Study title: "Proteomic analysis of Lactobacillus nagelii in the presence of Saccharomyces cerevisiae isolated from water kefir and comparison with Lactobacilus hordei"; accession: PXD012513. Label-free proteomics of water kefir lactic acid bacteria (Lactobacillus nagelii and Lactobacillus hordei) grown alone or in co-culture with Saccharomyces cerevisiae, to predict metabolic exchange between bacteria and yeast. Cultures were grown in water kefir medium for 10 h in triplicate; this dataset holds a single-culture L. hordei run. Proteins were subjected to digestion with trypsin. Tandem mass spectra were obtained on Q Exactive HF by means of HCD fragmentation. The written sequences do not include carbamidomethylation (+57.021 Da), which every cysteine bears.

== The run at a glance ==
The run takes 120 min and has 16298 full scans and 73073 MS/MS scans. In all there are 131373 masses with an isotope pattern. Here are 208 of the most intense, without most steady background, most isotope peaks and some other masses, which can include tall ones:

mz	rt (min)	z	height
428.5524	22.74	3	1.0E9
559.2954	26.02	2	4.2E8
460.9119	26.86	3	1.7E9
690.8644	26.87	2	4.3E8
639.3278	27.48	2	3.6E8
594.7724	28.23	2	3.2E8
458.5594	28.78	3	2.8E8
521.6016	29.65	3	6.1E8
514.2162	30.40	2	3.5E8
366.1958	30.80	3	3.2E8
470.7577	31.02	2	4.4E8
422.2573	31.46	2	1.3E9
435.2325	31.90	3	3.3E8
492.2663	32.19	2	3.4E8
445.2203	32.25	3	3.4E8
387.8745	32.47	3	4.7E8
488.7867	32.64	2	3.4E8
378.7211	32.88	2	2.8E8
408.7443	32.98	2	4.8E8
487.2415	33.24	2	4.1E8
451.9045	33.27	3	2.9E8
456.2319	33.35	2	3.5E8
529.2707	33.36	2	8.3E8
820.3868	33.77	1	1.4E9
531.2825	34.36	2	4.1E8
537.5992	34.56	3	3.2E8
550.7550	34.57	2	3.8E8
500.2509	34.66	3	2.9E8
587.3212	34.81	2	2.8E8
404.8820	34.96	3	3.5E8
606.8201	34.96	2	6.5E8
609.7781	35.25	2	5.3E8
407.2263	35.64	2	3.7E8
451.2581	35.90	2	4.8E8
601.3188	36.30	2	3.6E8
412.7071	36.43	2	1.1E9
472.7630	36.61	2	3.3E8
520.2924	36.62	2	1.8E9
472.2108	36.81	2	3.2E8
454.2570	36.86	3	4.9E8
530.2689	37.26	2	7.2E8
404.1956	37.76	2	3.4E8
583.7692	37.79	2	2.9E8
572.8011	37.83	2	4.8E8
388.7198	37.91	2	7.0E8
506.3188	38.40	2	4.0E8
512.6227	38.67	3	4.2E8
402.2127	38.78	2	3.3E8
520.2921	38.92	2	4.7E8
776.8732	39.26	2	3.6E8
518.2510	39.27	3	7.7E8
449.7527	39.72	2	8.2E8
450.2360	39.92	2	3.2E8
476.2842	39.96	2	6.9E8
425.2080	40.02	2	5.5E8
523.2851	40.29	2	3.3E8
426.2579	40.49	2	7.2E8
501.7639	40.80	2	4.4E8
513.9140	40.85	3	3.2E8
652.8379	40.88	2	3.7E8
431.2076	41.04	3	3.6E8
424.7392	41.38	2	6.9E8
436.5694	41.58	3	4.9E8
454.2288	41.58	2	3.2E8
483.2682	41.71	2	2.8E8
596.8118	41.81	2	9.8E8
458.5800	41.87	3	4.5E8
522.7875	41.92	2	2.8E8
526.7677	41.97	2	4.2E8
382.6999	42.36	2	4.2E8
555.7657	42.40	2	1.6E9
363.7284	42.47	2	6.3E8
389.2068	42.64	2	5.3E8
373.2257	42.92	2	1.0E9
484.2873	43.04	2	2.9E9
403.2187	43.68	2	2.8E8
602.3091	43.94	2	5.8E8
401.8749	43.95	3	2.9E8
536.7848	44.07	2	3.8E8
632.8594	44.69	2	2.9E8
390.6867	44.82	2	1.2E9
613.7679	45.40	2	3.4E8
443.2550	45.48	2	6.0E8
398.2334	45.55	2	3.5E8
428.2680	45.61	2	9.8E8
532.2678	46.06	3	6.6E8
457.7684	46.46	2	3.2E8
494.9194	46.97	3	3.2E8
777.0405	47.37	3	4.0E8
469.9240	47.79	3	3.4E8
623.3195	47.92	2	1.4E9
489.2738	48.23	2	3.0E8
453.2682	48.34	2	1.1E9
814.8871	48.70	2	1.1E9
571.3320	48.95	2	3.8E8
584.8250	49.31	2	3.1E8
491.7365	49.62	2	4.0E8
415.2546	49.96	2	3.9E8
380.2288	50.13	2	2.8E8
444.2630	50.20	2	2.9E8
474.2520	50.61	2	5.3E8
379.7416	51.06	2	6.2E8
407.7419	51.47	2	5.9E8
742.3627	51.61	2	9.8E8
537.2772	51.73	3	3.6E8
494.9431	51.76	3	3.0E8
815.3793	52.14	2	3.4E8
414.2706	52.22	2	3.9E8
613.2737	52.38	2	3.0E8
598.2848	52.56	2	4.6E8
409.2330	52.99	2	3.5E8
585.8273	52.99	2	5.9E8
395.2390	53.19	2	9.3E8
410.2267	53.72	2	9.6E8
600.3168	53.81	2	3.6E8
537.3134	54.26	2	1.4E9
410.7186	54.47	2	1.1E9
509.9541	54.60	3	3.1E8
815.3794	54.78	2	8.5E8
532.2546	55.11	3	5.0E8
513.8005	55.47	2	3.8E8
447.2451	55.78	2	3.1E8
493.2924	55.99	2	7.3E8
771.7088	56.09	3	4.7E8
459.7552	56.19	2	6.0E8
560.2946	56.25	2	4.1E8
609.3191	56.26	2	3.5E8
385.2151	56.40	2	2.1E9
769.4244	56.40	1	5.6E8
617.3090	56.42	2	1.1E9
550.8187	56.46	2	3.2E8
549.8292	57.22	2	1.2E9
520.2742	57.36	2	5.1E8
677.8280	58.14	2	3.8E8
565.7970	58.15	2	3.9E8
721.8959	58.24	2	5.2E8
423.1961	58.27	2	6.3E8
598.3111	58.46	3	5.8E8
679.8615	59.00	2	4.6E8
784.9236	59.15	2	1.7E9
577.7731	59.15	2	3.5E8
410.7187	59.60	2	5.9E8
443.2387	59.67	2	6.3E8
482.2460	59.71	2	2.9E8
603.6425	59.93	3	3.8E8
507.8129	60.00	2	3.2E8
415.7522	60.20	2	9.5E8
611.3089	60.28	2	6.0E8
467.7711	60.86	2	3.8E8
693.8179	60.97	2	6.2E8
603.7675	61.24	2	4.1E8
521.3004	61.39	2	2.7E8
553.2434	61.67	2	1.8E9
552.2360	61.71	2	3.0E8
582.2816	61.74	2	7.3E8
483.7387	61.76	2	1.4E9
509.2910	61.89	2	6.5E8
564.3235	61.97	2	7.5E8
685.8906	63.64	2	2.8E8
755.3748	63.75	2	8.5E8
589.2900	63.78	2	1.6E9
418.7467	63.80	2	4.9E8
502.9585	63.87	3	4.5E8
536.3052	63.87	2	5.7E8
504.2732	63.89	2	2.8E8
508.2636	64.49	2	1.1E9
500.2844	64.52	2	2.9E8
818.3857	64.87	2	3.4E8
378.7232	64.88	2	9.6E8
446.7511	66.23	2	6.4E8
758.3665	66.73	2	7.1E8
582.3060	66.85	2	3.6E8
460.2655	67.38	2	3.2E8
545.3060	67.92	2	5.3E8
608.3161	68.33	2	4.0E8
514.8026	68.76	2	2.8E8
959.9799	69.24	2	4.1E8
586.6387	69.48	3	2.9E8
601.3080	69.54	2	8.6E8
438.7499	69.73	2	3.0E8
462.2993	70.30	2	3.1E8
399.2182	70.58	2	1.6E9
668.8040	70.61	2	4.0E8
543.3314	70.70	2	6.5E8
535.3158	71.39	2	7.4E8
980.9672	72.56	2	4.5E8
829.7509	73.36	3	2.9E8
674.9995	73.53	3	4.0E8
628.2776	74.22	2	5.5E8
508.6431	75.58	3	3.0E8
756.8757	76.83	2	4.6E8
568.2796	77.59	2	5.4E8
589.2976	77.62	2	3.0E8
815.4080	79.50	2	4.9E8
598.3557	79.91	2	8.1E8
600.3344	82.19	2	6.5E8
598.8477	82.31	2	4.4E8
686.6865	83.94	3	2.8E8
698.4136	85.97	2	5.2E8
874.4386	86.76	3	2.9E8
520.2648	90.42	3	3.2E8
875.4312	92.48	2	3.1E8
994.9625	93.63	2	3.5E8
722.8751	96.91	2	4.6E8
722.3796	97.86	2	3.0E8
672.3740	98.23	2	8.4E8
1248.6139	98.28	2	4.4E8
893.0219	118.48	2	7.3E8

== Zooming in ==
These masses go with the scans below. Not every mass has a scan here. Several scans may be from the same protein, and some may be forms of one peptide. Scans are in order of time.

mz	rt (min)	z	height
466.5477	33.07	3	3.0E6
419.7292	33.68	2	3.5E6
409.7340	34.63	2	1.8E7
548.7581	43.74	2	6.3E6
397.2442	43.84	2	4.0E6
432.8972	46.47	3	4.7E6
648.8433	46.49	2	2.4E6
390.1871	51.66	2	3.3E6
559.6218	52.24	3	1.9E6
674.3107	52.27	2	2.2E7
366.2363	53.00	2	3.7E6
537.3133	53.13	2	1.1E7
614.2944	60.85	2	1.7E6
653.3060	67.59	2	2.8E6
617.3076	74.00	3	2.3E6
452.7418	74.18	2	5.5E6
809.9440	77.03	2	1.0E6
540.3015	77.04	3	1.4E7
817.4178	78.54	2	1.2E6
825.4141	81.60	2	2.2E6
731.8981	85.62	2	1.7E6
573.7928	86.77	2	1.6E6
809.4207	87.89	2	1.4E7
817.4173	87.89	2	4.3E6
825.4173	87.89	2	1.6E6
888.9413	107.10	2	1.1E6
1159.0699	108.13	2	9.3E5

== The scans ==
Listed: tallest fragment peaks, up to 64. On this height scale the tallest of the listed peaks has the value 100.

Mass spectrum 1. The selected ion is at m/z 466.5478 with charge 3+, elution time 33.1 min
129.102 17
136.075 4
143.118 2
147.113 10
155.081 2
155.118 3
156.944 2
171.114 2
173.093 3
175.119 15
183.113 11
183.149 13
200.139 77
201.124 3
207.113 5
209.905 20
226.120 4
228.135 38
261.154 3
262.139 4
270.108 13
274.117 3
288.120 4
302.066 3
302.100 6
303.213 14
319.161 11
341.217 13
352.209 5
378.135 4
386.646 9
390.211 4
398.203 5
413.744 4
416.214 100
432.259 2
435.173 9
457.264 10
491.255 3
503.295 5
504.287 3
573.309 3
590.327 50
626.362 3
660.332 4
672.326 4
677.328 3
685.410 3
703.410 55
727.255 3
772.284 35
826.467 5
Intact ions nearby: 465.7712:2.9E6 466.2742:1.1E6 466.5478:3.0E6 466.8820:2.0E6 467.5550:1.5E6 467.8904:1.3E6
Peak labels: 147.113 [y1 +K], 262.139 [y2 +D], 319.161 [y3 +G], 416.214 [y4 +P], 201.124 [b2 +LS], 772.284 [b6], 386.646 [b6^2+], 435.173 [b7^2+ +P], 129.102 [y1-H2O], 398.203 [y4-H2O], 183.113 [b2-H2O], 378.135 [b6-NH3^2+], 270.108 [int PGD]
Top hit: LSHCCNPIPGDK
Confidence in the match: 0.99
From: GTP diphosphokinase (BSQ49_06605, A0A3S6QPB9, Liquorilactobacillus hordei)

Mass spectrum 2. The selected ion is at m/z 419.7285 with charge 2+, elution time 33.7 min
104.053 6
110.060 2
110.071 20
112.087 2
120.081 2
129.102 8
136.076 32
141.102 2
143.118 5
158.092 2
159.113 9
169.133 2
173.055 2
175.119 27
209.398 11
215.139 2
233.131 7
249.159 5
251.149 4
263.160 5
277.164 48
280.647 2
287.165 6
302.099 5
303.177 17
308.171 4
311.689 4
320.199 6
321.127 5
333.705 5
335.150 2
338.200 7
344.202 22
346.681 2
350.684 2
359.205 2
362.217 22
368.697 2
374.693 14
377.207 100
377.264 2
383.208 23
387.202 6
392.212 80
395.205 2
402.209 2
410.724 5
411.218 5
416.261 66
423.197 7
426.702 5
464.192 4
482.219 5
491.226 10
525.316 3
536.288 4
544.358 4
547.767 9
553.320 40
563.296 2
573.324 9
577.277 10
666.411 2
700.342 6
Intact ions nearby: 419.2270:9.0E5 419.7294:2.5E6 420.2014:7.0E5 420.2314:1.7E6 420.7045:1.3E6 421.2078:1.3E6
Peak labels: 175.119 [y1 +R], 303.177 [y2 +Q], 416.261 [y3 +L], 553.320 [y4 +H], 277.164 [y4^2+], 333.705 [y5^2+ +I], 362.217 [y6^2+ +G], 173.055 [b2 +DG], 423.197 [b4 +IH], 536.288 [b5 +L], 158.092 [y1-NH3], 395.205 [a4], 410.724 [p-H2O^2+], 411.218 [p-NH3^2+], 308.171 [int GIH], 110.071 [immonium H], 112.087 [immonium R-NH3]
Top hit: DGIHLQR
Confidence in the match: 0.99
From: GTP diphosphokinase (BSQ49_06605, A0A3S6QPB9, Liquorilactobacillus hordei)

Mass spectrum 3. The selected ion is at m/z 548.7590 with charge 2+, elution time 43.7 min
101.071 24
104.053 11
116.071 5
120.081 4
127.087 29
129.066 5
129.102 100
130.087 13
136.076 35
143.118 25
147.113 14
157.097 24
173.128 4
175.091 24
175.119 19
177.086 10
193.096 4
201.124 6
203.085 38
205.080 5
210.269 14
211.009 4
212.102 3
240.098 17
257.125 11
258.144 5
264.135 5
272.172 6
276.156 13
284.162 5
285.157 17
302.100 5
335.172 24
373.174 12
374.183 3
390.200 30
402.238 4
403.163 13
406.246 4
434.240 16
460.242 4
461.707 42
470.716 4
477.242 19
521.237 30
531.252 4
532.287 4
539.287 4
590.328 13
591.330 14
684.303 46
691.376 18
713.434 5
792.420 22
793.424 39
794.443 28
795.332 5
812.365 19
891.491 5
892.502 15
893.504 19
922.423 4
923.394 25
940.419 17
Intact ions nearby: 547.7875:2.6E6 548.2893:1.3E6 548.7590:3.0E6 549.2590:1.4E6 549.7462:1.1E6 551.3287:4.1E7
Peak labels: 147.113 [y1 +K], 276.156 [y2 +E], 390.200 [y3 +N], 521.237 [y4 +M], 684.303 [y5 +Y], 812.365 [y6 +Q], 940.419 [y7 +Q], 470.716 [y7^2+], 157.097 [b2 +GV], 285.157 [b3 +Q], 130.087 [y1-NH3], 258.144 [y2-H2O], 373.174 [y3-NH3], 795.332 [y6-NH3], 922.423 [y7-H2O], 923.394 [y7-NH3], 461.707 [y7-H2O^2+], 129.102 [a2], 257.125 [int QQ], 101.071 [immonium Q], 104.053 [immonium M], 136.076 [immonium Y]
Top hit: GVQQYMNEK
Confidence in the match: 0.99
From: GTP diphosphokinase (BSQ49_06605, A0A3S6QPB9, Liquorilactobacillus hordei)
Another precursor seems to contribute: AMVTTISNTR [z=2] - 175.119 [y1], 203.085 [b2], 477.242 [y4], 590.328 [y5], 691.376 [y6], 792.420 [y7], 891.491 [y8]

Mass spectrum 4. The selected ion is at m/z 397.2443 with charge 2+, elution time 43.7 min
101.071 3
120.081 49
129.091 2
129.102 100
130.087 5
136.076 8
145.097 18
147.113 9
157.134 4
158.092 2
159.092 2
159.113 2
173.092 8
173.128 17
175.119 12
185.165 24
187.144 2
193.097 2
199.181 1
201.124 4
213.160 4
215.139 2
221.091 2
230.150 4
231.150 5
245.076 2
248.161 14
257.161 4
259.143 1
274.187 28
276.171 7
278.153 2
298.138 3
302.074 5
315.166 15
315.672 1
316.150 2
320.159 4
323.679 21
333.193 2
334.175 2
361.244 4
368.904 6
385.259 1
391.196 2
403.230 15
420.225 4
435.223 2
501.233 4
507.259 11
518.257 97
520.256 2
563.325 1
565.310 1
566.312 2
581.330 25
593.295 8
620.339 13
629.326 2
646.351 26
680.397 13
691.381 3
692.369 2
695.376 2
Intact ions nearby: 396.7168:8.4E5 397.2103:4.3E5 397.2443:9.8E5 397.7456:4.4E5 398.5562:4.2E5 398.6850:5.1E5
Peak labels: 147.113 [y1 +K], 248.161 [y2 +T], 361.244 [y3 +I], 581.330 [y5 +GY], 680.397 [y6 +V], 213.160 [b2 +IV], 129.102 [y1-H2O], 130.087 [y1-NH3], 230.150 [y2-H2O], 563.325 [y5-H2O], 185.165 [a2], 136.076 [immonium Y]
Top hit: IVGYITK
Confidence in the match: 0.98
From: GTP diphosphokinase (BSQ49_06605, A0A3S6QPB9, Liquorilactobacillus hordei)
Another precursor seems to contribute: TAISSWK [z=2] - 173.092 [b2], 333.193 [y2], 420.225 [y3], 507.259 [y4], 620.339 [y5], 691.381 [y6]

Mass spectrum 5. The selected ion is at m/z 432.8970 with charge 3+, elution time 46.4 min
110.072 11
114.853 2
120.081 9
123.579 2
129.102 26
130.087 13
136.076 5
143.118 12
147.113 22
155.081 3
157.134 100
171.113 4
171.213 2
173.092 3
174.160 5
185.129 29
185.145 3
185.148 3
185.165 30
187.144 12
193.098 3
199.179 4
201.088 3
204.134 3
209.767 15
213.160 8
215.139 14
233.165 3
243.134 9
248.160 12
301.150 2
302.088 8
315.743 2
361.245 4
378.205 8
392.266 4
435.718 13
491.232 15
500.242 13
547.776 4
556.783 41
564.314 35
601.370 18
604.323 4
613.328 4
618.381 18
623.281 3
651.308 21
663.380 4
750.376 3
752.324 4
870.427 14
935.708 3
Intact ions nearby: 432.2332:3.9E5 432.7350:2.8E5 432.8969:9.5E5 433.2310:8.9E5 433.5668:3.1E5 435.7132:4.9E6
Peak labels: 147.113 [y1 +K], 248.160 [y2 +T], 361.245 [y3 +L], 378.205 [y6^2+ +HQE], 870.427 [y7 +D], 435.718 [y7^2+], 500.242 [y8^2+ +E], 556.783 [y9^2+ +L], 613.328 [y10^2+ +L], 185.129 [b2 +AL], 129.102 [y1-H2O], 130.087 [y1-NH3], 491.232 [y8-H2O^2+], 547.776 [y9-H2O^2+], 604.323 [y10-H2O^2+], 157.134 [a2], 187.144 [int LT-CO], 215.139 [int LT], 243.134 [int LE], 110.072 [immonium H]
Top hit: ALLEDHQELTK
Confidence in the match: 0.99
From: GTP diphosphokinase (BSQ49_06605, A0A3S6QPB9, Liquorilactobacillus hordei)

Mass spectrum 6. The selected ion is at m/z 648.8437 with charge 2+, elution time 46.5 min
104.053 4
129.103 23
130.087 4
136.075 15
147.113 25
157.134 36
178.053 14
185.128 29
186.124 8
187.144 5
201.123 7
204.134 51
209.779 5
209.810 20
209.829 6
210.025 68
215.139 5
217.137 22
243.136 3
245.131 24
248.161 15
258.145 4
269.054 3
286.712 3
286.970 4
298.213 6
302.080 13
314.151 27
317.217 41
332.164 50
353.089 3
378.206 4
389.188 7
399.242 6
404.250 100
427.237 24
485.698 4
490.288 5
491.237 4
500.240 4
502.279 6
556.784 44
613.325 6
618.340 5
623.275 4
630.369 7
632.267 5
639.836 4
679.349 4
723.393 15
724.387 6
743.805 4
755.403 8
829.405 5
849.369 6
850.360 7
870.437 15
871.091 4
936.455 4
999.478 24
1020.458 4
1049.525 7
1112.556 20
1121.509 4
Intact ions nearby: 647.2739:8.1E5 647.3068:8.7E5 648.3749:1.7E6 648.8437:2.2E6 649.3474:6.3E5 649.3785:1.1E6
Same neutral mass as scan 5, in a different charge state and at about the same time. The peaks in common include scan 5's b2, y1, y2, y6^2+, y7, y8^2+, y9^2+ and y10^2+.
Peak labels: 147.113 [y1 +K], 248.161 [y2 +T], 490.288 [y4 +EL], 618.340 [y5 +Q], 755.403 [y6 +H], 378.206 [y6^2+], 870.437 [y7 +D], 999.478 [y8 +E], 500.240 [y8^2+], 1112.556 [y9 +L], 556.784 [y9^2+], 613.325 [y10^2+ +L], 185.128 [b2 +AL], 298.213 [b3 +L], 679.349 [b6 +EDH], 1049.525 [b9 +QEL], 129.103 [y1-H2O], 130.087 [y1-NH3], 491.237 [y8-H2O^2+], 157.134 [a2], 639.836 [p-H2O^2+]
Top hit: ALLEDHQELTK
Confidence in the match: 0.99
From: GTP diphosphokinase (BSQ49_06605, A0A3S6QPB9, Liquorilactobacillus hordei)

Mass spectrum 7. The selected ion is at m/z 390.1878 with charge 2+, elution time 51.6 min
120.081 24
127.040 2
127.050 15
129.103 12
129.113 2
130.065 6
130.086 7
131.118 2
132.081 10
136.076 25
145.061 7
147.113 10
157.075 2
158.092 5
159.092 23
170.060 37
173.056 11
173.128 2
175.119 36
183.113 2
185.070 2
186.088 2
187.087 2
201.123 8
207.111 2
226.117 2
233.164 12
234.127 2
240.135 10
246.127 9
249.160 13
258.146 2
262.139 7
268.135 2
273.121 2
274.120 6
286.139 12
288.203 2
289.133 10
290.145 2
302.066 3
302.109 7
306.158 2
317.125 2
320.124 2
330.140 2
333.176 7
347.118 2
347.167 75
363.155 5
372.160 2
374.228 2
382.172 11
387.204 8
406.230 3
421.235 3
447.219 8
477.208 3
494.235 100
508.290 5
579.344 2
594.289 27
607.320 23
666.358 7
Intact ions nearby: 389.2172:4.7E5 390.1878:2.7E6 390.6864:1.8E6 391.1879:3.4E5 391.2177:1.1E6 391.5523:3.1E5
Peak labels: 175.119 [y1 +R], 290.145 [y2 +D], 347.167 [y3 +G], 494.235 [y4 +F], 607.320 [y5 +L], 173.056 [b2 +GD], 286.139 [b3 +L], 158.092 [y1-NH3], 273.121 [y2-NH3], 330.140 [y3-NH3], 477.208 [y4-NH3], 145.061 [a2], 258.146 [a3], 320.124 [int FGD], 120.081 [immonium F], 129.113 [immonium R]
Top hit: GDLFGDR
Confidence in the match: 0.99
From: GTP diphosphokinase (BSQ49_06605, A0A3S6QPB9, Liquorilactobacillus hordei)

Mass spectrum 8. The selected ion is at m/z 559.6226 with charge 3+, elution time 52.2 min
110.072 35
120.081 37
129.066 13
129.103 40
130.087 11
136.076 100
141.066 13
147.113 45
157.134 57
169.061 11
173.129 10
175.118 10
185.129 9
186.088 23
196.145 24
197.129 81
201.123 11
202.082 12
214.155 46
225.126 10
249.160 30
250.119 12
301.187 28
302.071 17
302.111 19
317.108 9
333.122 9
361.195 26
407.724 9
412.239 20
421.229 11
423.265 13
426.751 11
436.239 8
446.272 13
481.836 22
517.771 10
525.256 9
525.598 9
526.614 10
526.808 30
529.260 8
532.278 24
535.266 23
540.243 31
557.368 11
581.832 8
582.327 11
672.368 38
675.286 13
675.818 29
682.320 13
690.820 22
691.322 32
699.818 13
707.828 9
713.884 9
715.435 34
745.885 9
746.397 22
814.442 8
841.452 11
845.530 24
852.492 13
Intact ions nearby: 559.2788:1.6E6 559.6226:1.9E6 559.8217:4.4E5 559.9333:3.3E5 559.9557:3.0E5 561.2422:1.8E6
Peak labels: 147.113 [y1 +K], 301.187 [y3 +GP], 715.435 [y7], 852.492 [y8 +H], 426.751 [y8^2+], 526.808 [y10^2+ +SL], 672.368 [y12^2+ +YQ], 745.885 [y13^2+ +M[Oxidation]], 186.088 [b2 +AN], 333.122 [b3 +M[Oxidation]], 129.103 [y1-H2O], 130.087 [y1-NH3], 581.832 [y11-H2O^2+], 582.327 [y11-NH3^2+], 713.884 [y13-CH4SO^2+], 169.061 [b2-NH3], 110.072 [immonium H], 136.076 [immonium Y]
Top hit: ANM[Oxidation]YQSLHTTVIGPK isolated at M+1
Confidence in the match: 0.99
From: GTP diphosphokinase (BSQ49_06605, A0A3S6QPB9, Liquorilactobacillus hordei)

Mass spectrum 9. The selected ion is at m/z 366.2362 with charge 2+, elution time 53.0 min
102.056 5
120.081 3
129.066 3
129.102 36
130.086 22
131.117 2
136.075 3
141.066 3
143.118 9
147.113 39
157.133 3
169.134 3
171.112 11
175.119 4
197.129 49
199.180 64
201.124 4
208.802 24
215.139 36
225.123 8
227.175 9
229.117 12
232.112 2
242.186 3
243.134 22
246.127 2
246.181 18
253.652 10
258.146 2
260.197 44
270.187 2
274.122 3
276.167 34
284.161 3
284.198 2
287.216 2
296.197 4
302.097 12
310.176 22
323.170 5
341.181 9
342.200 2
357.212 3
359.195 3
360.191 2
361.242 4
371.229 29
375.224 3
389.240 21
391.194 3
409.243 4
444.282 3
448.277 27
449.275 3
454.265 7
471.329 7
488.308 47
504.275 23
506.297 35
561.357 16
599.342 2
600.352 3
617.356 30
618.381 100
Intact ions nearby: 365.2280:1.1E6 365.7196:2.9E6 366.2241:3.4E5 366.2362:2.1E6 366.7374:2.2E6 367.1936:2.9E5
Peak labels: 147.113 [y1 +K], 260.197 [y2 +I], 361.242 [y3 +T], 448.277 [y4 +S], 561.357 [y5 +I], 618.381 [y6 +G], 171.112 [b2 +LG], 284.198 [b3 +I], 371.229 [b4 +S], 129.102 [y1-H2O], 130.086 [y1-NH3], 242.186 [y2-H2O], 454.265 [b5-H2O], 143.118 [a2], 258.146 [int GIS]
Top hit: LGISTIK
Confidence in the match: 0.99
From: GTP diphosphokinase (BSQ49_06605, A0A3S6QPB9, Liquorilactobacillus hordei)

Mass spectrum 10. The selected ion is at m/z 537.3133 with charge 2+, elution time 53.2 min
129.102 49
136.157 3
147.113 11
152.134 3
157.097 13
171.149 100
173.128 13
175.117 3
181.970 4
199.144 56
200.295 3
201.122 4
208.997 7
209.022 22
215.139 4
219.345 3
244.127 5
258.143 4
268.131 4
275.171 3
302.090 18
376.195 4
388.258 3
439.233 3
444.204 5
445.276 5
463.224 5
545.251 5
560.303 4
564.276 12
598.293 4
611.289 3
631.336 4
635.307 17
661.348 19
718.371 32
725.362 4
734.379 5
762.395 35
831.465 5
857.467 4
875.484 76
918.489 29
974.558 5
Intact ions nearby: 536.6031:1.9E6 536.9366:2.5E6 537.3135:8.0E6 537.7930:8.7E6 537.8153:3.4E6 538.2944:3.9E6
Peak labels: 147.113 [y1 +K], 445.276 [y4 +NIA], 560.303 [y5 +D], 661.348 [y6 +T], 762.395 [y7 +T], 875.484 [y8 +L], 974.558 [y9 +V], 199.144 [b2 +VV], 129.102 [y1-H2O], 201.122 [y2-NH3], 857.467 [y8-H2O], 171.149 [a2], 215.139 [int LT]
Top hit: VVLTTDNIAK
Confidence in the match: 0.99
From: GTP diphosphokinase (BSQ49_06605, A0A3S6QPB9, Liquorilactobacillus hordei)
Another precursor seems to contribute: GVSLSNELQK [z=2] - 157.097 [b2], 244.127 [b3], 275.171 [y2], 388.258 [y3], 631.336 [y5], 718.371 [y6], 918.489 [y8]

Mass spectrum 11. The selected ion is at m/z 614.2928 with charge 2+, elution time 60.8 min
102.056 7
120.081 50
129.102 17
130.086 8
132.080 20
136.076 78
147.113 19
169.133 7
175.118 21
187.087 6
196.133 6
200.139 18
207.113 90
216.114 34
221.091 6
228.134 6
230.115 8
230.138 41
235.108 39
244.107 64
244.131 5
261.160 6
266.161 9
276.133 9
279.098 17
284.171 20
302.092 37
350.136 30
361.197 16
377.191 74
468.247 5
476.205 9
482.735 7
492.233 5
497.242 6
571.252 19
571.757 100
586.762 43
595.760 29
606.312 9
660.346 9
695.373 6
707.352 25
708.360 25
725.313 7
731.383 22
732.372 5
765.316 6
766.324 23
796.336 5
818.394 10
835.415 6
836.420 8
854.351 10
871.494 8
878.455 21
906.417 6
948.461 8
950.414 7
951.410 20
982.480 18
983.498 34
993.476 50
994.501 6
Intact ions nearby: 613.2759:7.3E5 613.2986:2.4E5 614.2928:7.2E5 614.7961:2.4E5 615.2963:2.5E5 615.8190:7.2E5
Peak labels: 147.113 [y1 +K], 284.171 [y2 +H], 660.346 [y5 +NYV], 731.383 [y6 +A], 878.455 [y7 +F], 993.476 [y8 +D], 497.242 [y8^2+], 235.108 [b2 +AY], 350.136 [b3 +D], 129.102 [y1-H2O], 130.086 [y1-NH3], 266.161 [y2-H2O], 207.113 [a2], 120.081 [immonium F], 136.076 [immonium Y]
Top hit: AYDFANYVHK
Confidence in the match: 0.99
From: GTP diphosphokinase (BSQ49_06605, A0A3S6QPB9, Liquorilactobacillus hordei)

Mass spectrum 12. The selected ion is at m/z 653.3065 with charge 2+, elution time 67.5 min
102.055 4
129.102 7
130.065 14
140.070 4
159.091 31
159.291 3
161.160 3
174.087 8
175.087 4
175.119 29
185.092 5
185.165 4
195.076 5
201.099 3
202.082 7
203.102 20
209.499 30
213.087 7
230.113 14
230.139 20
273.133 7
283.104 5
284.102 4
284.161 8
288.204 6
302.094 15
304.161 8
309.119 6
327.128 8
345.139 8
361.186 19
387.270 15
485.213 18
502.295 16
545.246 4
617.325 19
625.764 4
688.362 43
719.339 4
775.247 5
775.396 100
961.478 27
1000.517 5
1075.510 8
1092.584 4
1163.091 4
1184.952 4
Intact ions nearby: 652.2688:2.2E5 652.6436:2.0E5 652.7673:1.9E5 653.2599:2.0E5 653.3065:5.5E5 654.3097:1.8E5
Peak labels: 175.119 [y1 +R], 288.204 [y2 +I], 387.270 [y3 +V], 502.295 [y4 +D], 617.325 [y5 +D], 688.362 [y6 +A], 775.396 [y7 +S], 961.478 [y8 +W], 1075.510 [y9 +N], 345.139 [b3 +ETN], 213.087 [b2-H2O], 327.128 [b3-H2O], 102.055 [a1], 203.102 [a2], 159.091 [immonium W]
Top hit: ETNWSADDVIR
Confidence in the match: 0.99
From: GTP diphosphokinase (BSQ49_06605, A0A3S6QPB9, Liquorilactobacillus hordei)

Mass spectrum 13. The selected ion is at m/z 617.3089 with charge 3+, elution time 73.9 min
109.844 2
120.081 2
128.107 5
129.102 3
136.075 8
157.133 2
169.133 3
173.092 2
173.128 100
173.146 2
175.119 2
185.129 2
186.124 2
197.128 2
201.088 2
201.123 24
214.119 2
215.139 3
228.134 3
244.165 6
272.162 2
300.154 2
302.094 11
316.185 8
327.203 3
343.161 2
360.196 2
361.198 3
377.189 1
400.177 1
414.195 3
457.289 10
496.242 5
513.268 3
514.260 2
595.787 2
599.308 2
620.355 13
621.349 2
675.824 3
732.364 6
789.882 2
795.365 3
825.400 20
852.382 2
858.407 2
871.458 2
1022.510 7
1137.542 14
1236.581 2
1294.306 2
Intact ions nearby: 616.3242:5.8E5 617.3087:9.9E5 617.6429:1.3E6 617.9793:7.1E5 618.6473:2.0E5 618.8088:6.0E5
Peak labels: 244.165 [y2 +PK], 457.289 [y4 +GR], 620.355 [y5 +Y], 1022.510 [y8 +CEI], 1137.542 [y9 +D], 1236.581 [y10 +V], 675.824 [y11^2+ +N], 732.364 [y12^2+ +L], 789.882 [y13^2+ +D], 825.400 [y14^2+ +A], 201.123 [b2 +SI], 272.162 [b3 +A], 129.102 [y1-H2O], 795.365 [b14-NH3^2+], 173.128 [a2], 157.133 [int IA-CO], 185.129 [int IA], 186.124 [int NV-CO], 214.119 [int NV], 228.134 [int LN], 300.154 [int IAD], 327.203 [int LNV], 343.161 [int DLN], 136.075 [immonium Y]
Top hit: SIADLNVDCEIYGRPK
Confidence in the match: 0.99
From: GTP diphosphokinase (BSQ49_06605, A0A3S6QPB9, Liquorilactobacillus hordei)

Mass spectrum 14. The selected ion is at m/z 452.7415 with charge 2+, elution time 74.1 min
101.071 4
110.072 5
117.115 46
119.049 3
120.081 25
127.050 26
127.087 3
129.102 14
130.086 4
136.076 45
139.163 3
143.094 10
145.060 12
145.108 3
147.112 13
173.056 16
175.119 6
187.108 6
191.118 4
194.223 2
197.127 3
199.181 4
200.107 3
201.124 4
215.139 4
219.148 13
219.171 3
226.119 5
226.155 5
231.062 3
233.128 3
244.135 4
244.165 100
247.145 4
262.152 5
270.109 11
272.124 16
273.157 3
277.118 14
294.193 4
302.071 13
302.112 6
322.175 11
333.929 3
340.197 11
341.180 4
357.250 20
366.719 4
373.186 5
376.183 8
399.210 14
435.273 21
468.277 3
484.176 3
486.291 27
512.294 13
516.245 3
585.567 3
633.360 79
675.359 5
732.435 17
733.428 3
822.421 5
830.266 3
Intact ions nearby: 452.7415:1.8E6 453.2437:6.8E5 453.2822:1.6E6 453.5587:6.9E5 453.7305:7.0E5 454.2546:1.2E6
Peak labels: 147.112 [y1 +K], 244.165 [y2 +P], 357.250 [y3 +L], 486.291 [y4 +E], 633.360 [y5 +F], 732.435 [y6 +V], 366.719 [y6^2+], 173.056 [b2 +GD], 272.124 [b3 +V], 129.102 [y1-H2O], 130.086 [y1-NH3], 226.155 [y2-H2O], 468.277 [y4-H2O], 145.060 [a2], 219.148 [int VF-CO], 247.145 [int VF], 277.118 [int FE], 120.081 [immonium F]
Top hit: GDVFELPK
Confidence in the match: 0.99
From: GTP diphosphokinase (BSQ49_06605, A0A3S6QPB9, Liquorilactobacillus hordei)

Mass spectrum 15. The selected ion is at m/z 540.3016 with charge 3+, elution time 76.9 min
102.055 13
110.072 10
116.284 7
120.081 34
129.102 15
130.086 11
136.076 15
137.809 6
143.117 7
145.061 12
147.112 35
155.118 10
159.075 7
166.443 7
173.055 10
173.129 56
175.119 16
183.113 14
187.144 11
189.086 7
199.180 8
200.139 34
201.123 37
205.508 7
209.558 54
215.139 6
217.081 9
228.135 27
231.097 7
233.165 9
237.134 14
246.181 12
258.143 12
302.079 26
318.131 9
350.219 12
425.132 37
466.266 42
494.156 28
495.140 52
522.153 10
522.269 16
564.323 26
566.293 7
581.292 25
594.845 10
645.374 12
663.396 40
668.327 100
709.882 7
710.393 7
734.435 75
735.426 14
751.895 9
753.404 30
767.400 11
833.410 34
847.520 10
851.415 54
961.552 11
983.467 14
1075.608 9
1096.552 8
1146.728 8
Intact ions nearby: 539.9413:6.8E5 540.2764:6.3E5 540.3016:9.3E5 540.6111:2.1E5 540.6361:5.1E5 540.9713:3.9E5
Peak labels: 175.119 [y1 +R], 564.323 [y4 +FNK], 663.396 [y5 +V], 734.435 [y6 +A], 847.520 [y7 +L], 961.552 [y8 +N], 1075.608 [y9 +N], 594.845 [y10^2+ +L], 645.374 [y11^2+ +T], 709.882 [y12^2+ +E], 753.404 [y13^2+ +S], 201.123 [b2 +LS], 183.113 [b2-H2O], 173.129 [a2], 318.131 [int SET], 102.055 [immonium E], 120.081 [immonium F]
Top hit: LSETLNNLAVFNKR
Confidence in the match: 0.99
From: QueT transporter family protein (BSQ49_00985, A0A3S6QLW2, Liquorilactobacillus hordei)

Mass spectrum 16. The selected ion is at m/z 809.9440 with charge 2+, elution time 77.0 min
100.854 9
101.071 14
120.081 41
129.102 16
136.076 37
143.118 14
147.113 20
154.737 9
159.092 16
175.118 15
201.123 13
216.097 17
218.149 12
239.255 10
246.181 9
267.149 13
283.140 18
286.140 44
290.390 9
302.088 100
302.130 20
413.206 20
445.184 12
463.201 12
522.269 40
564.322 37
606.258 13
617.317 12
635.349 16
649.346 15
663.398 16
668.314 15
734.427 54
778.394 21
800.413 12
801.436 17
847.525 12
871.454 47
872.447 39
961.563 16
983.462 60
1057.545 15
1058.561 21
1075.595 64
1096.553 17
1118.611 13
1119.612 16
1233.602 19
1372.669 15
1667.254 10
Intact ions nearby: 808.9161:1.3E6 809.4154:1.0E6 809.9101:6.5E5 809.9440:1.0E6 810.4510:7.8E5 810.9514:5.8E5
The same neutral mass as scan 15, in a different charge state and at about the same time. Recurring here: scan 15's b2, y1, y4, y5, y6, y7, y8 and y9.
Peak labels: 175.118 [y1 +R], 564.322 [y4 +FNK], 663.398 [y5 +V], 734.427 [y6 +A], 847.525 [y7 +L], 961.563 [y8 +N], 1075.595 [y9 +N], 201.123 [b2 +LS], 1058.561 [y9-NH3], 413.206 [b4-H2O], 801.436 [p-NH3^2+], 120.081 [immonium F]
Top hit: LSETLNNLAVFNKR
Confidence in the match: 0.90
From: QueT transporter family protein (BSQ49_00985, A0A3S6QLW2, Liquorilactobacillus hordei)

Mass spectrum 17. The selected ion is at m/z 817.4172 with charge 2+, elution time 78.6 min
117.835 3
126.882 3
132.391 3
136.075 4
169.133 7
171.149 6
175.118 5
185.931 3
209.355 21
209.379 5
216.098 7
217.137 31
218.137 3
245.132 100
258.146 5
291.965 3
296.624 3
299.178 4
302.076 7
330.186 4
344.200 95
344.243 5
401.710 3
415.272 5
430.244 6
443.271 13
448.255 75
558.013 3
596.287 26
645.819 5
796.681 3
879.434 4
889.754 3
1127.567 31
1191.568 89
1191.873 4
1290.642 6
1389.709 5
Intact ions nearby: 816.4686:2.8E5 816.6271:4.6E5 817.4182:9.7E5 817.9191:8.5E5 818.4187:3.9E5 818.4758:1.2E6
Peak labels: 175.118 [y1 +R], 879.434 [y7], 1191.568 [y10 +PTN], 596.287 [y10^2+], 1290.642 [y11 +V], 645.819 [y11^2+], 1389.709 [y12 +V], 245.132 [b2 +IM], 344.200 [b3 +V], 443.271 [b4 +V], 1127.567 [y10-CH4SO], 217.137 [a2], 415.272 [a4], 216.098 [int TN], 330.186 [int MVV]
Top hit: IMVVPTNEELSM[Oxidation]VR
Confidence in the match: 0.90
From: Acetate kinase (ackA, A0A3S6QMF0, Liquorilactobacillus hordei)

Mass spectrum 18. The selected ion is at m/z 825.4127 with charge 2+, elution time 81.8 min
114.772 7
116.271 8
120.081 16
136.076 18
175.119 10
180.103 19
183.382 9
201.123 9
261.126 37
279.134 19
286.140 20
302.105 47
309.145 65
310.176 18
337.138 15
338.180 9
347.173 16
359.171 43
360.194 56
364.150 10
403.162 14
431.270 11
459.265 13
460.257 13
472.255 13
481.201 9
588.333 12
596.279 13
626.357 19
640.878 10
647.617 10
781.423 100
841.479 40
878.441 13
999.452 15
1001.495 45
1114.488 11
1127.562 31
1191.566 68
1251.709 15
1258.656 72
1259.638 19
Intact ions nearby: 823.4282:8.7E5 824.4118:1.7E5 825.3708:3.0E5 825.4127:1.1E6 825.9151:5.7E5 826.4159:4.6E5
Against scan 17, the neutral mass is about 15.99 Da heavier. Recurring here: scan 17's y1, y10 and y10^2+. Moved by the same mass: scan 17's b2 to 261.126, b3 to 360.194, b4 to 459.265.
Peak labels: 175.119 [y1 +R], 1191.566 [y10], 596.279 [y10^2+], 261.126 [b2 +IM[Oxidation]], 360.194 [b3 +V], 459.265 [b4 +V], 1127.562 [y10-CH4SO], 431.270 [a4]
Top hit: IM[Oxidation]VVPTNEELSM[Oxidation]VR
Confidence in the match: 0.90
From: Acetate kinase (ackA, A0A3S6QMF0, Liquorilactobacillus hordei)

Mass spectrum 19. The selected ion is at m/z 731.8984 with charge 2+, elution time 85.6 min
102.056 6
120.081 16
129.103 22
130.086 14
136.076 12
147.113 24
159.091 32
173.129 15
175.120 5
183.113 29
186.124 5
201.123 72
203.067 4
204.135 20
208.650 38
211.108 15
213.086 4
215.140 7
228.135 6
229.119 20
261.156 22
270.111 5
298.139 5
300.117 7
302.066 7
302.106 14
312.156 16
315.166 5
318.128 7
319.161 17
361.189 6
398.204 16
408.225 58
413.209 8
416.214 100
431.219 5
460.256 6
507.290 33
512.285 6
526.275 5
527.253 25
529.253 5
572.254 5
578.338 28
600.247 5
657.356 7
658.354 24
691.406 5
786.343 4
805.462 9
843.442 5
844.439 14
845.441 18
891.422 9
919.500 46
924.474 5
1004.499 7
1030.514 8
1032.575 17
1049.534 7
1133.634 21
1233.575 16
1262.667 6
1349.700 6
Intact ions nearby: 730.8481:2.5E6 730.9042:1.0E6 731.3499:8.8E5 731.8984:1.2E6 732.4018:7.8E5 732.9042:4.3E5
Against scan 16, this peptide measures about 156.09 Da lighter. The peaks in common include scan 16's b2. Moved by the same mass: scan 16's y4 to 408.225 (y3 here), y6 to 578.338 (y5 here), y8 to 805.462 (y7 here), y9 to 919.500 (y8 here).
Peak labels: 147.113 [y1 +K], 261.156 [y2 +N], 408.225 [y3 +F], 507.290 [y4 +V], 578.338 [y5 +A], 691.406 [y6 +L], 805.462 [y7 +N], 919.500 [y8 +N], 460.256 [y8^2+], 1032.575 [y9 +L], 1133.634 [y10 +T], 1262.667 [y11 +E], 1349.700 [y12 +S], 201.123 [b2 +LS], 431.219 [b4 +ET], 129.103 [y1-H2O], 130.086 [y1-NH3], 183.113 [b2-H2O], 312.156 [b3-H2O], 413.209 [b4-H2O], 173.129 [a2], 215.140 [int TL], 228.135 [int LN], 300.117 [int SET-H2O], 318.128 [int SET], 361.189 [int VFN], 102.056 [immonium E], 120.081 [immonium F]
Top hit: LSETLNNLAVFNK
Confidence in the match: 0.99
From: QueT transporter family protein (BSQ49_00985, A0A3S6QLW2, Liquorilactobacillus hordei)

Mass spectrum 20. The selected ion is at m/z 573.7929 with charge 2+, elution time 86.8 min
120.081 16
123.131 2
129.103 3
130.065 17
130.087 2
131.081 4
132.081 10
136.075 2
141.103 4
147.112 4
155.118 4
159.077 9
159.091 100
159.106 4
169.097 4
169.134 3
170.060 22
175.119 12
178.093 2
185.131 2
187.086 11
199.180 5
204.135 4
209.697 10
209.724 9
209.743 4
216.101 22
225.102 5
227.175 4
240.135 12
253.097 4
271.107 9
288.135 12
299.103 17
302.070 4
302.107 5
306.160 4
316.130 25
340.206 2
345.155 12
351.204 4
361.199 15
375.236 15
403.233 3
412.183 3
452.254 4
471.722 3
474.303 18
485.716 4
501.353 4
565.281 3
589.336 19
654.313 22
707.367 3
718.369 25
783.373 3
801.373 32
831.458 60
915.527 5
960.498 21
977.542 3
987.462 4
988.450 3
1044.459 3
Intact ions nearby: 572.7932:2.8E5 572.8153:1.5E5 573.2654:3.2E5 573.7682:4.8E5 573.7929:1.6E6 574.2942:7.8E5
Peak labels: 175.119 [y1 +R], 375.236 [y3 +SL], 474.303 [y4 +V], 589.336 [y5 +D], 718.369 [y6 +E], 831.458 [y7 +L], 960.498 [y8 +E], 316.130 [b2 +WE], 288.135 [a2], 565.281 [p-NH3^2+], 159.091 [immonium W]
Top hit: WELEDVSLR
Confidence in the match: 0.99
From: GTP diphosphokinase (BSQ49_06605, A0A3S6QPB9, Liquorilactobacillus hordei)
Another precursor seems to contribute: TGWFSDTFGK [z=2] - 147.112 [y1], 159.077 [b2], 204.135 [y2], 345.155 [b3], 351.204 [y3], 452.254 [y4], 654.313 [y6], 801.373 [y7], 987.462 [y8]

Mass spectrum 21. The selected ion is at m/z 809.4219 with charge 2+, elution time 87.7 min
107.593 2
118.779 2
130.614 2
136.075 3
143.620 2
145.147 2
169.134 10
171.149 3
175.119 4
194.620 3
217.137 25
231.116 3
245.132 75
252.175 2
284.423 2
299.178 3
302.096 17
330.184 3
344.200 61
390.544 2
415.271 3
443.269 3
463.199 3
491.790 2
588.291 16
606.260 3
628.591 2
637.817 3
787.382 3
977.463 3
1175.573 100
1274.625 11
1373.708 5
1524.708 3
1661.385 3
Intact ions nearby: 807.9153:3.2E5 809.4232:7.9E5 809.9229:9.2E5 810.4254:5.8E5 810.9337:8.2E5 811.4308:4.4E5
Compared with scan 17, the neutral mass is about 15.99 Da lighter. Recurring here: that scan's b2, b3, b4 and y1. Shifted by that mass, divided by the ion's charge: that scan's y10 to 1175.573, y10^2+ to 588.291, y11 to 1274.625, y11^2+ to 637.817, y12 to 1373.708.
Peak labels: 175.119 [y1 +R], 977.463 [y8], 1175.573 [y10 +PT], 588.291 [y10^2+], 1274.625 [y11 +V], 637.817 [y11^2+], 1373.708 [y12 +V], 245.132 [b2 +IM], 344.200 [b3 +V], 443.269 [b4 +V], 217.137 [a2], 415.271 [a4], 231.116 [int MV], 330.184 [int MVV]
Top hit: IMVVPTNEELSMVR
Confidence in the match: 0.90
From: Acetate kinase (ackA, A0A3S6QMF0, Liquorilactobacillus hordei)

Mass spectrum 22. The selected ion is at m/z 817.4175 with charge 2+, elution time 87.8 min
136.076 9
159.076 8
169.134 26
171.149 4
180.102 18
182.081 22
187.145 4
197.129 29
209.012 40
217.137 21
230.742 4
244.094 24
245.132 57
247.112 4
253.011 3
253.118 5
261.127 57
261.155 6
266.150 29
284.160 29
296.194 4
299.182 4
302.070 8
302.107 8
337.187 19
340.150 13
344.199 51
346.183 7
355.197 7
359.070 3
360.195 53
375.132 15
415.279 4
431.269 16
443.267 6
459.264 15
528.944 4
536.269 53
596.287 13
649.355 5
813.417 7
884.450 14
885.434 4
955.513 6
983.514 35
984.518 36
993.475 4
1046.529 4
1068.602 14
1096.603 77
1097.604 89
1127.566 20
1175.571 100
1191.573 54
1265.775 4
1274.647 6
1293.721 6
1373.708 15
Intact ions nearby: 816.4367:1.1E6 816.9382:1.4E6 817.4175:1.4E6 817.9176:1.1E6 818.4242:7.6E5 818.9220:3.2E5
Same precursor as scan 17, but 9 min later. Shared peaks include scan 17's b2, b3, b4, y10 and y10^2+.
Peak labels: 993.475 [y8], 1191.573 [y10 +PT], 596.287 [y10^2+], 245.132 [b2 +IM], 344.199 [b3 +V], 443.267 [b4 +V], 884.450 [b8], 1127.566 [y10-CH4SO], 217.137 [a2]
Top hit: IMVVPTNEELSM[Oxidation]VR
Confidence in the match: 0.60
Other contenders: IM[Oxidation]VVPTNEELSMVR - 0.30
Localization is not certain.
From: Acetate kinase (ackA, A0A3S6QMF0, Liquorilactobacillus hordei)

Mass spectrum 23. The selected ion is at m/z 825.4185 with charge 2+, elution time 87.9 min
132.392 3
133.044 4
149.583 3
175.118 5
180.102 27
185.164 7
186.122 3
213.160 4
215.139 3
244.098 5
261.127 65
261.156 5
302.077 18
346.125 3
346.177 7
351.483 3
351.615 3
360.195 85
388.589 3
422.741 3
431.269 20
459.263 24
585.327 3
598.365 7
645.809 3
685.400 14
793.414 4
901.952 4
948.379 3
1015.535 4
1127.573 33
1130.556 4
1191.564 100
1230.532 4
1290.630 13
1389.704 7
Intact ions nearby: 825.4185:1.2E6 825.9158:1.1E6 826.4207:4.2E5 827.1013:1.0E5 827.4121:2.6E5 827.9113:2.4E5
Same precursor as scan 18, but 6 min later. The peaks in common include that scan's b2, b3, b4, y1 and y10.
Peak labels: 175.118 [y1 +R], 1191.564 [y10], 1290.630 [y11 +V], 1389.704 [y12 +V], 261.127 [b2 +IM[Oxidation]], 360.195 [b3 +V], 459.263 [b4 +V], 1127.573 [y10-CH4SO], 431.269 [a4], 793.414 [p-CH4SO^2+], 346.177 [int M[Oxidation]VV]
Top hit: IM[Oxidation]VVPTNEELSM[Oxidation]VR
Confidence in the match: 0.90
From: Acetate kinase (ackA, A0A3S6QMF0, Liquorilactobacillus hordei)

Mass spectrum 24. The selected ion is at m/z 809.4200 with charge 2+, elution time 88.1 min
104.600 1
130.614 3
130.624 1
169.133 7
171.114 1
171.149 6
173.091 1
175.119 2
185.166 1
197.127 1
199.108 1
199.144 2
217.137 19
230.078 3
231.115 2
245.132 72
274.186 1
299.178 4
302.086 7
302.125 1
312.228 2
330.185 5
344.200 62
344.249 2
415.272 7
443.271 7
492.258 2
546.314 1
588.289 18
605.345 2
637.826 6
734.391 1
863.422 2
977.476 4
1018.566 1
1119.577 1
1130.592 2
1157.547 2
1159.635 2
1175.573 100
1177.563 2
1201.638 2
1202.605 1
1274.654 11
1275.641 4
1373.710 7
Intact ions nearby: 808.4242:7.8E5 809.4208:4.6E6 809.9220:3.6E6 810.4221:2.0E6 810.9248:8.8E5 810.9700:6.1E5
Same precursor as scan 21 and at about the same time. Shared peaks include scan 21's b4, y1, y8, y10, y10^2+, y11, y11^2+ and y12.
Peak labels: 175.119 [y1 +R], 274.186 [y2 +V], 492.258 [y4 +SM], 605.345 [y5 +L], 734.391 [y6 +E], 863.422 [y7 +E], 977.476 [y8 +N], 1175.573 [y10 +PT], 588.289 [y10^2+], 1274.654 [y11 +V], 637.826 [y11^2+], 1373.710 [y12 +V], 245.132 [b2 +IM], 344.200 [b3 +V], 443.271 [b4 +V], 1157.547 [y10-H2O], 217.137 [a2], 415.272 [a4], 169.133 [int VP-CO], 171.114 [int PT-CO], 171.149 [int VV-CO], 197.127 [int VP], 199.108 [int PT], 199.144 [int VV], 231.115 [int MV], 330.185 [int MVV]
Top hit: IMVVPTNEELSMVR
Confidence in the match: 0.99
From: Acetate kinase (ackA, A0A3S6QMF0, Liquorilactobacillus hordei)

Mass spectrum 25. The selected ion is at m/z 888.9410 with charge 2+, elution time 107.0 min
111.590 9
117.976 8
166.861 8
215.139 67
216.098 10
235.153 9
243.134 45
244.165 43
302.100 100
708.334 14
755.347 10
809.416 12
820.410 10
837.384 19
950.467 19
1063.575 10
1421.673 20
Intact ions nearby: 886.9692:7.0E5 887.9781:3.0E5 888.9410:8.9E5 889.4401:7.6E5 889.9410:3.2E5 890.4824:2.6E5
Peak labels: 244.165 [y2 +PK], 708.334 [y6], 837.384 [y7 +E], 950.467 [y8 +L], 1421.673 [y12], 243.134 [b2 +EI], 809.416 [b7-H2O], 215.139 [a2]
Top hit: EIIDENLLEMGFEPK
Confidence in the match: 0.90
From: GTP diphosphokinase (BSQ49_06605, A0A3S6QPB9, Liquorilactobacillus hordei)

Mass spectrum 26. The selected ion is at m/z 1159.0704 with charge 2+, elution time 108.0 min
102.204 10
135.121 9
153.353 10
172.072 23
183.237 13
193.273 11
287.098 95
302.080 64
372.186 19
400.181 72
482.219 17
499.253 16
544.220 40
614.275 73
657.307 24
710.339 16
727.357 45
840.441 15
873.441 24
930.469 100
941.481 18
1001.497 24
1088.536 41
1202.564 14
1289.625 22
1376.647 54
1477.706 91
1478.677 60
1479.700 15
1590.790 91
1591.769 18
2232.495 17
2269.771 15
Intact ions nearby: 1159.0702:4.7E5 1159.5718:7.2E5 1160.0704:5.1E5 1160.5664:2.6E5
Peak labels: 873.441 [y7], 930.469 [y8 +G], 1001.497 [y9 +A], 1088.536 [y10 +S], 1202.564 [y11 +N], 1289.625 [y12 +S], 1376.647 [y13 +S], 1477.706 [y14 +T], 1590.790 [y15 +L], 172.072 [b2 +NG], 287.098 [b3 +D], 400.181 [b4 +I], 499.253 [b5 +V], 614.275 [b6 +D], 727.357 [b7 +I], 840.441 [b8 +L], 941.481 [b9 +T], 482.219 [b5-NH3], 710.339 [b7-NH3], 372.186 [a4]
Top hit: NGDIVDILTSSNSAGPSQDWLK
Confidence in the match: 0.99
From: GTP diphosphokinase (BSQ49_06605, A0A3S6QPB9, Liquorilactobacillus hordei)

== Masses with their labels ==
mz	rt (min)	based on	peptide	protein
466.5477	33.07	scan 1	LSHCCNPIPGDK	GTP diphosphokinase (A0A3S6QPB9)
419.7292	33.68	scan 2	DGIHLQR	GTP diphosphokinase (A0A3S6QPB9)
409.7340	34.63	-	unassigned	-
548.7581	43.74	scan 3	GVQQYMNEK	GTP diphosphokinase (A0A3S6QPB9)
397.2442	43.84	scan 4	IVGYITK	GTP diphosphokinase (A0A3S6QPB9)
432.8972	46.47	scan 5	ALLEDHQELTK	GTP diphosphokinase (A0A3S6QPB9)
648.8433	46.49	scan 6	ALLEDHQELTK	GTP diphosphokinase (A0A3S6QPB9)
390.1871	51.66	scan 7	GDLFGDR	GTP diphosphokinase (A0A3S6QPB9)
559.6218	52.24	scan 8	ANM[Oxidation]YQSLHTTVIGPK isolated at M+1	GTP diphosphokinase (A0A3S6QPB9)
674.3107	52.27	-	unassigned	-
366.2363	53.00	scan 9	LGISTIK	GTP diphosphokinase (A0A3S6QPB9)
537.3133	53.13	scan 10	VVLTTDNIAK	GTP diphosphokinase (A0A3S6QPB9)
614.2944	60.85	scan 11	AYDFANYVHK	GTP diphosphokinase (A0A3S6QPB9)
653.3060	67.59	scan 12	ETNWSADDVIR	GTP diphosphokinase (A0A3S6QPB9)
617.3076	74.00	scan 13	SIADLNVDCEIYGRPK	GTP diphosphokinase (A0A3S6QPB9)
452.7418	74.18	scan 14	GDVFELPK	GTP diphosphokinase (A0A3S6QPB9)
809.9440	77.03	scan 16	LSETLNNLAVFNKR	QueT transporter family protein (A0A3S6QLW2)
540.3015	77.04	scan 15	LSETLNNLAVFNKR	QueT transporter family protein (A0A3S6QLW2)
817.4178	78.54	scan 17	IMVVPTNEELSM[Oxidation]VR	ackA
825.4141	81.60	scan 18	IM[Oxidation]VVPTNEELSM[Oxidation]VR	ackA
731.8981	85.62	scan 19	LSETLNNLAVFNK	QueT transporter family protein (A0A3S6QLW2)
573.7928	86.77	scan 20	WELEDVSLR	GTP diphosphokinase (A0A3S6QPB9)
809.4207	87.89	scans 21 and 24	IMVVPTNEELSMVR	ackA
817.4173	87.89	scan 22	IMVVPTNEELSM[Oxidation]VR (site uncertain)	ackA
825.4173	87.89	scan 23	IM[Oxidation]VVPTNEELSM[Oxidation]VR	ackA
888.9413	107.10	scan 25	EIIDENLLEMGFEPK	GTP diphosphokinase (A0A3S6QPB9)
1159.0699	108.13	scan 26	NGDIVDILTSSNSAGPSQDWLK	GTP diphosphokinase (A0A3S6QPB9)

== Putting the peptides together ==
- Scans 1, 2, 3, 4, 5, 6, 7, 8, 9, 10, 11, 12, 13, 14, 20, 25 and 26: 16 peptides of GTP diphosphokinase (BSQ49_06605, A0A3S6QPB9, Liquorilactobacillus hordei). These scans cover residues 4-23, 31-40, 178-193, 228-243, 305-319, 388-394, 402-409, 446-467, 496-520, 570-580, 608-626 and 717-723 of its 742 residues.
- Scans 15, 16 and 19: 2 peptides of QueT transporter family protein (BSQ49_00985, A0A3S6QLW2, Liquorilactobacillus hordei). These scans cover residues 40-53 of its 163 residues.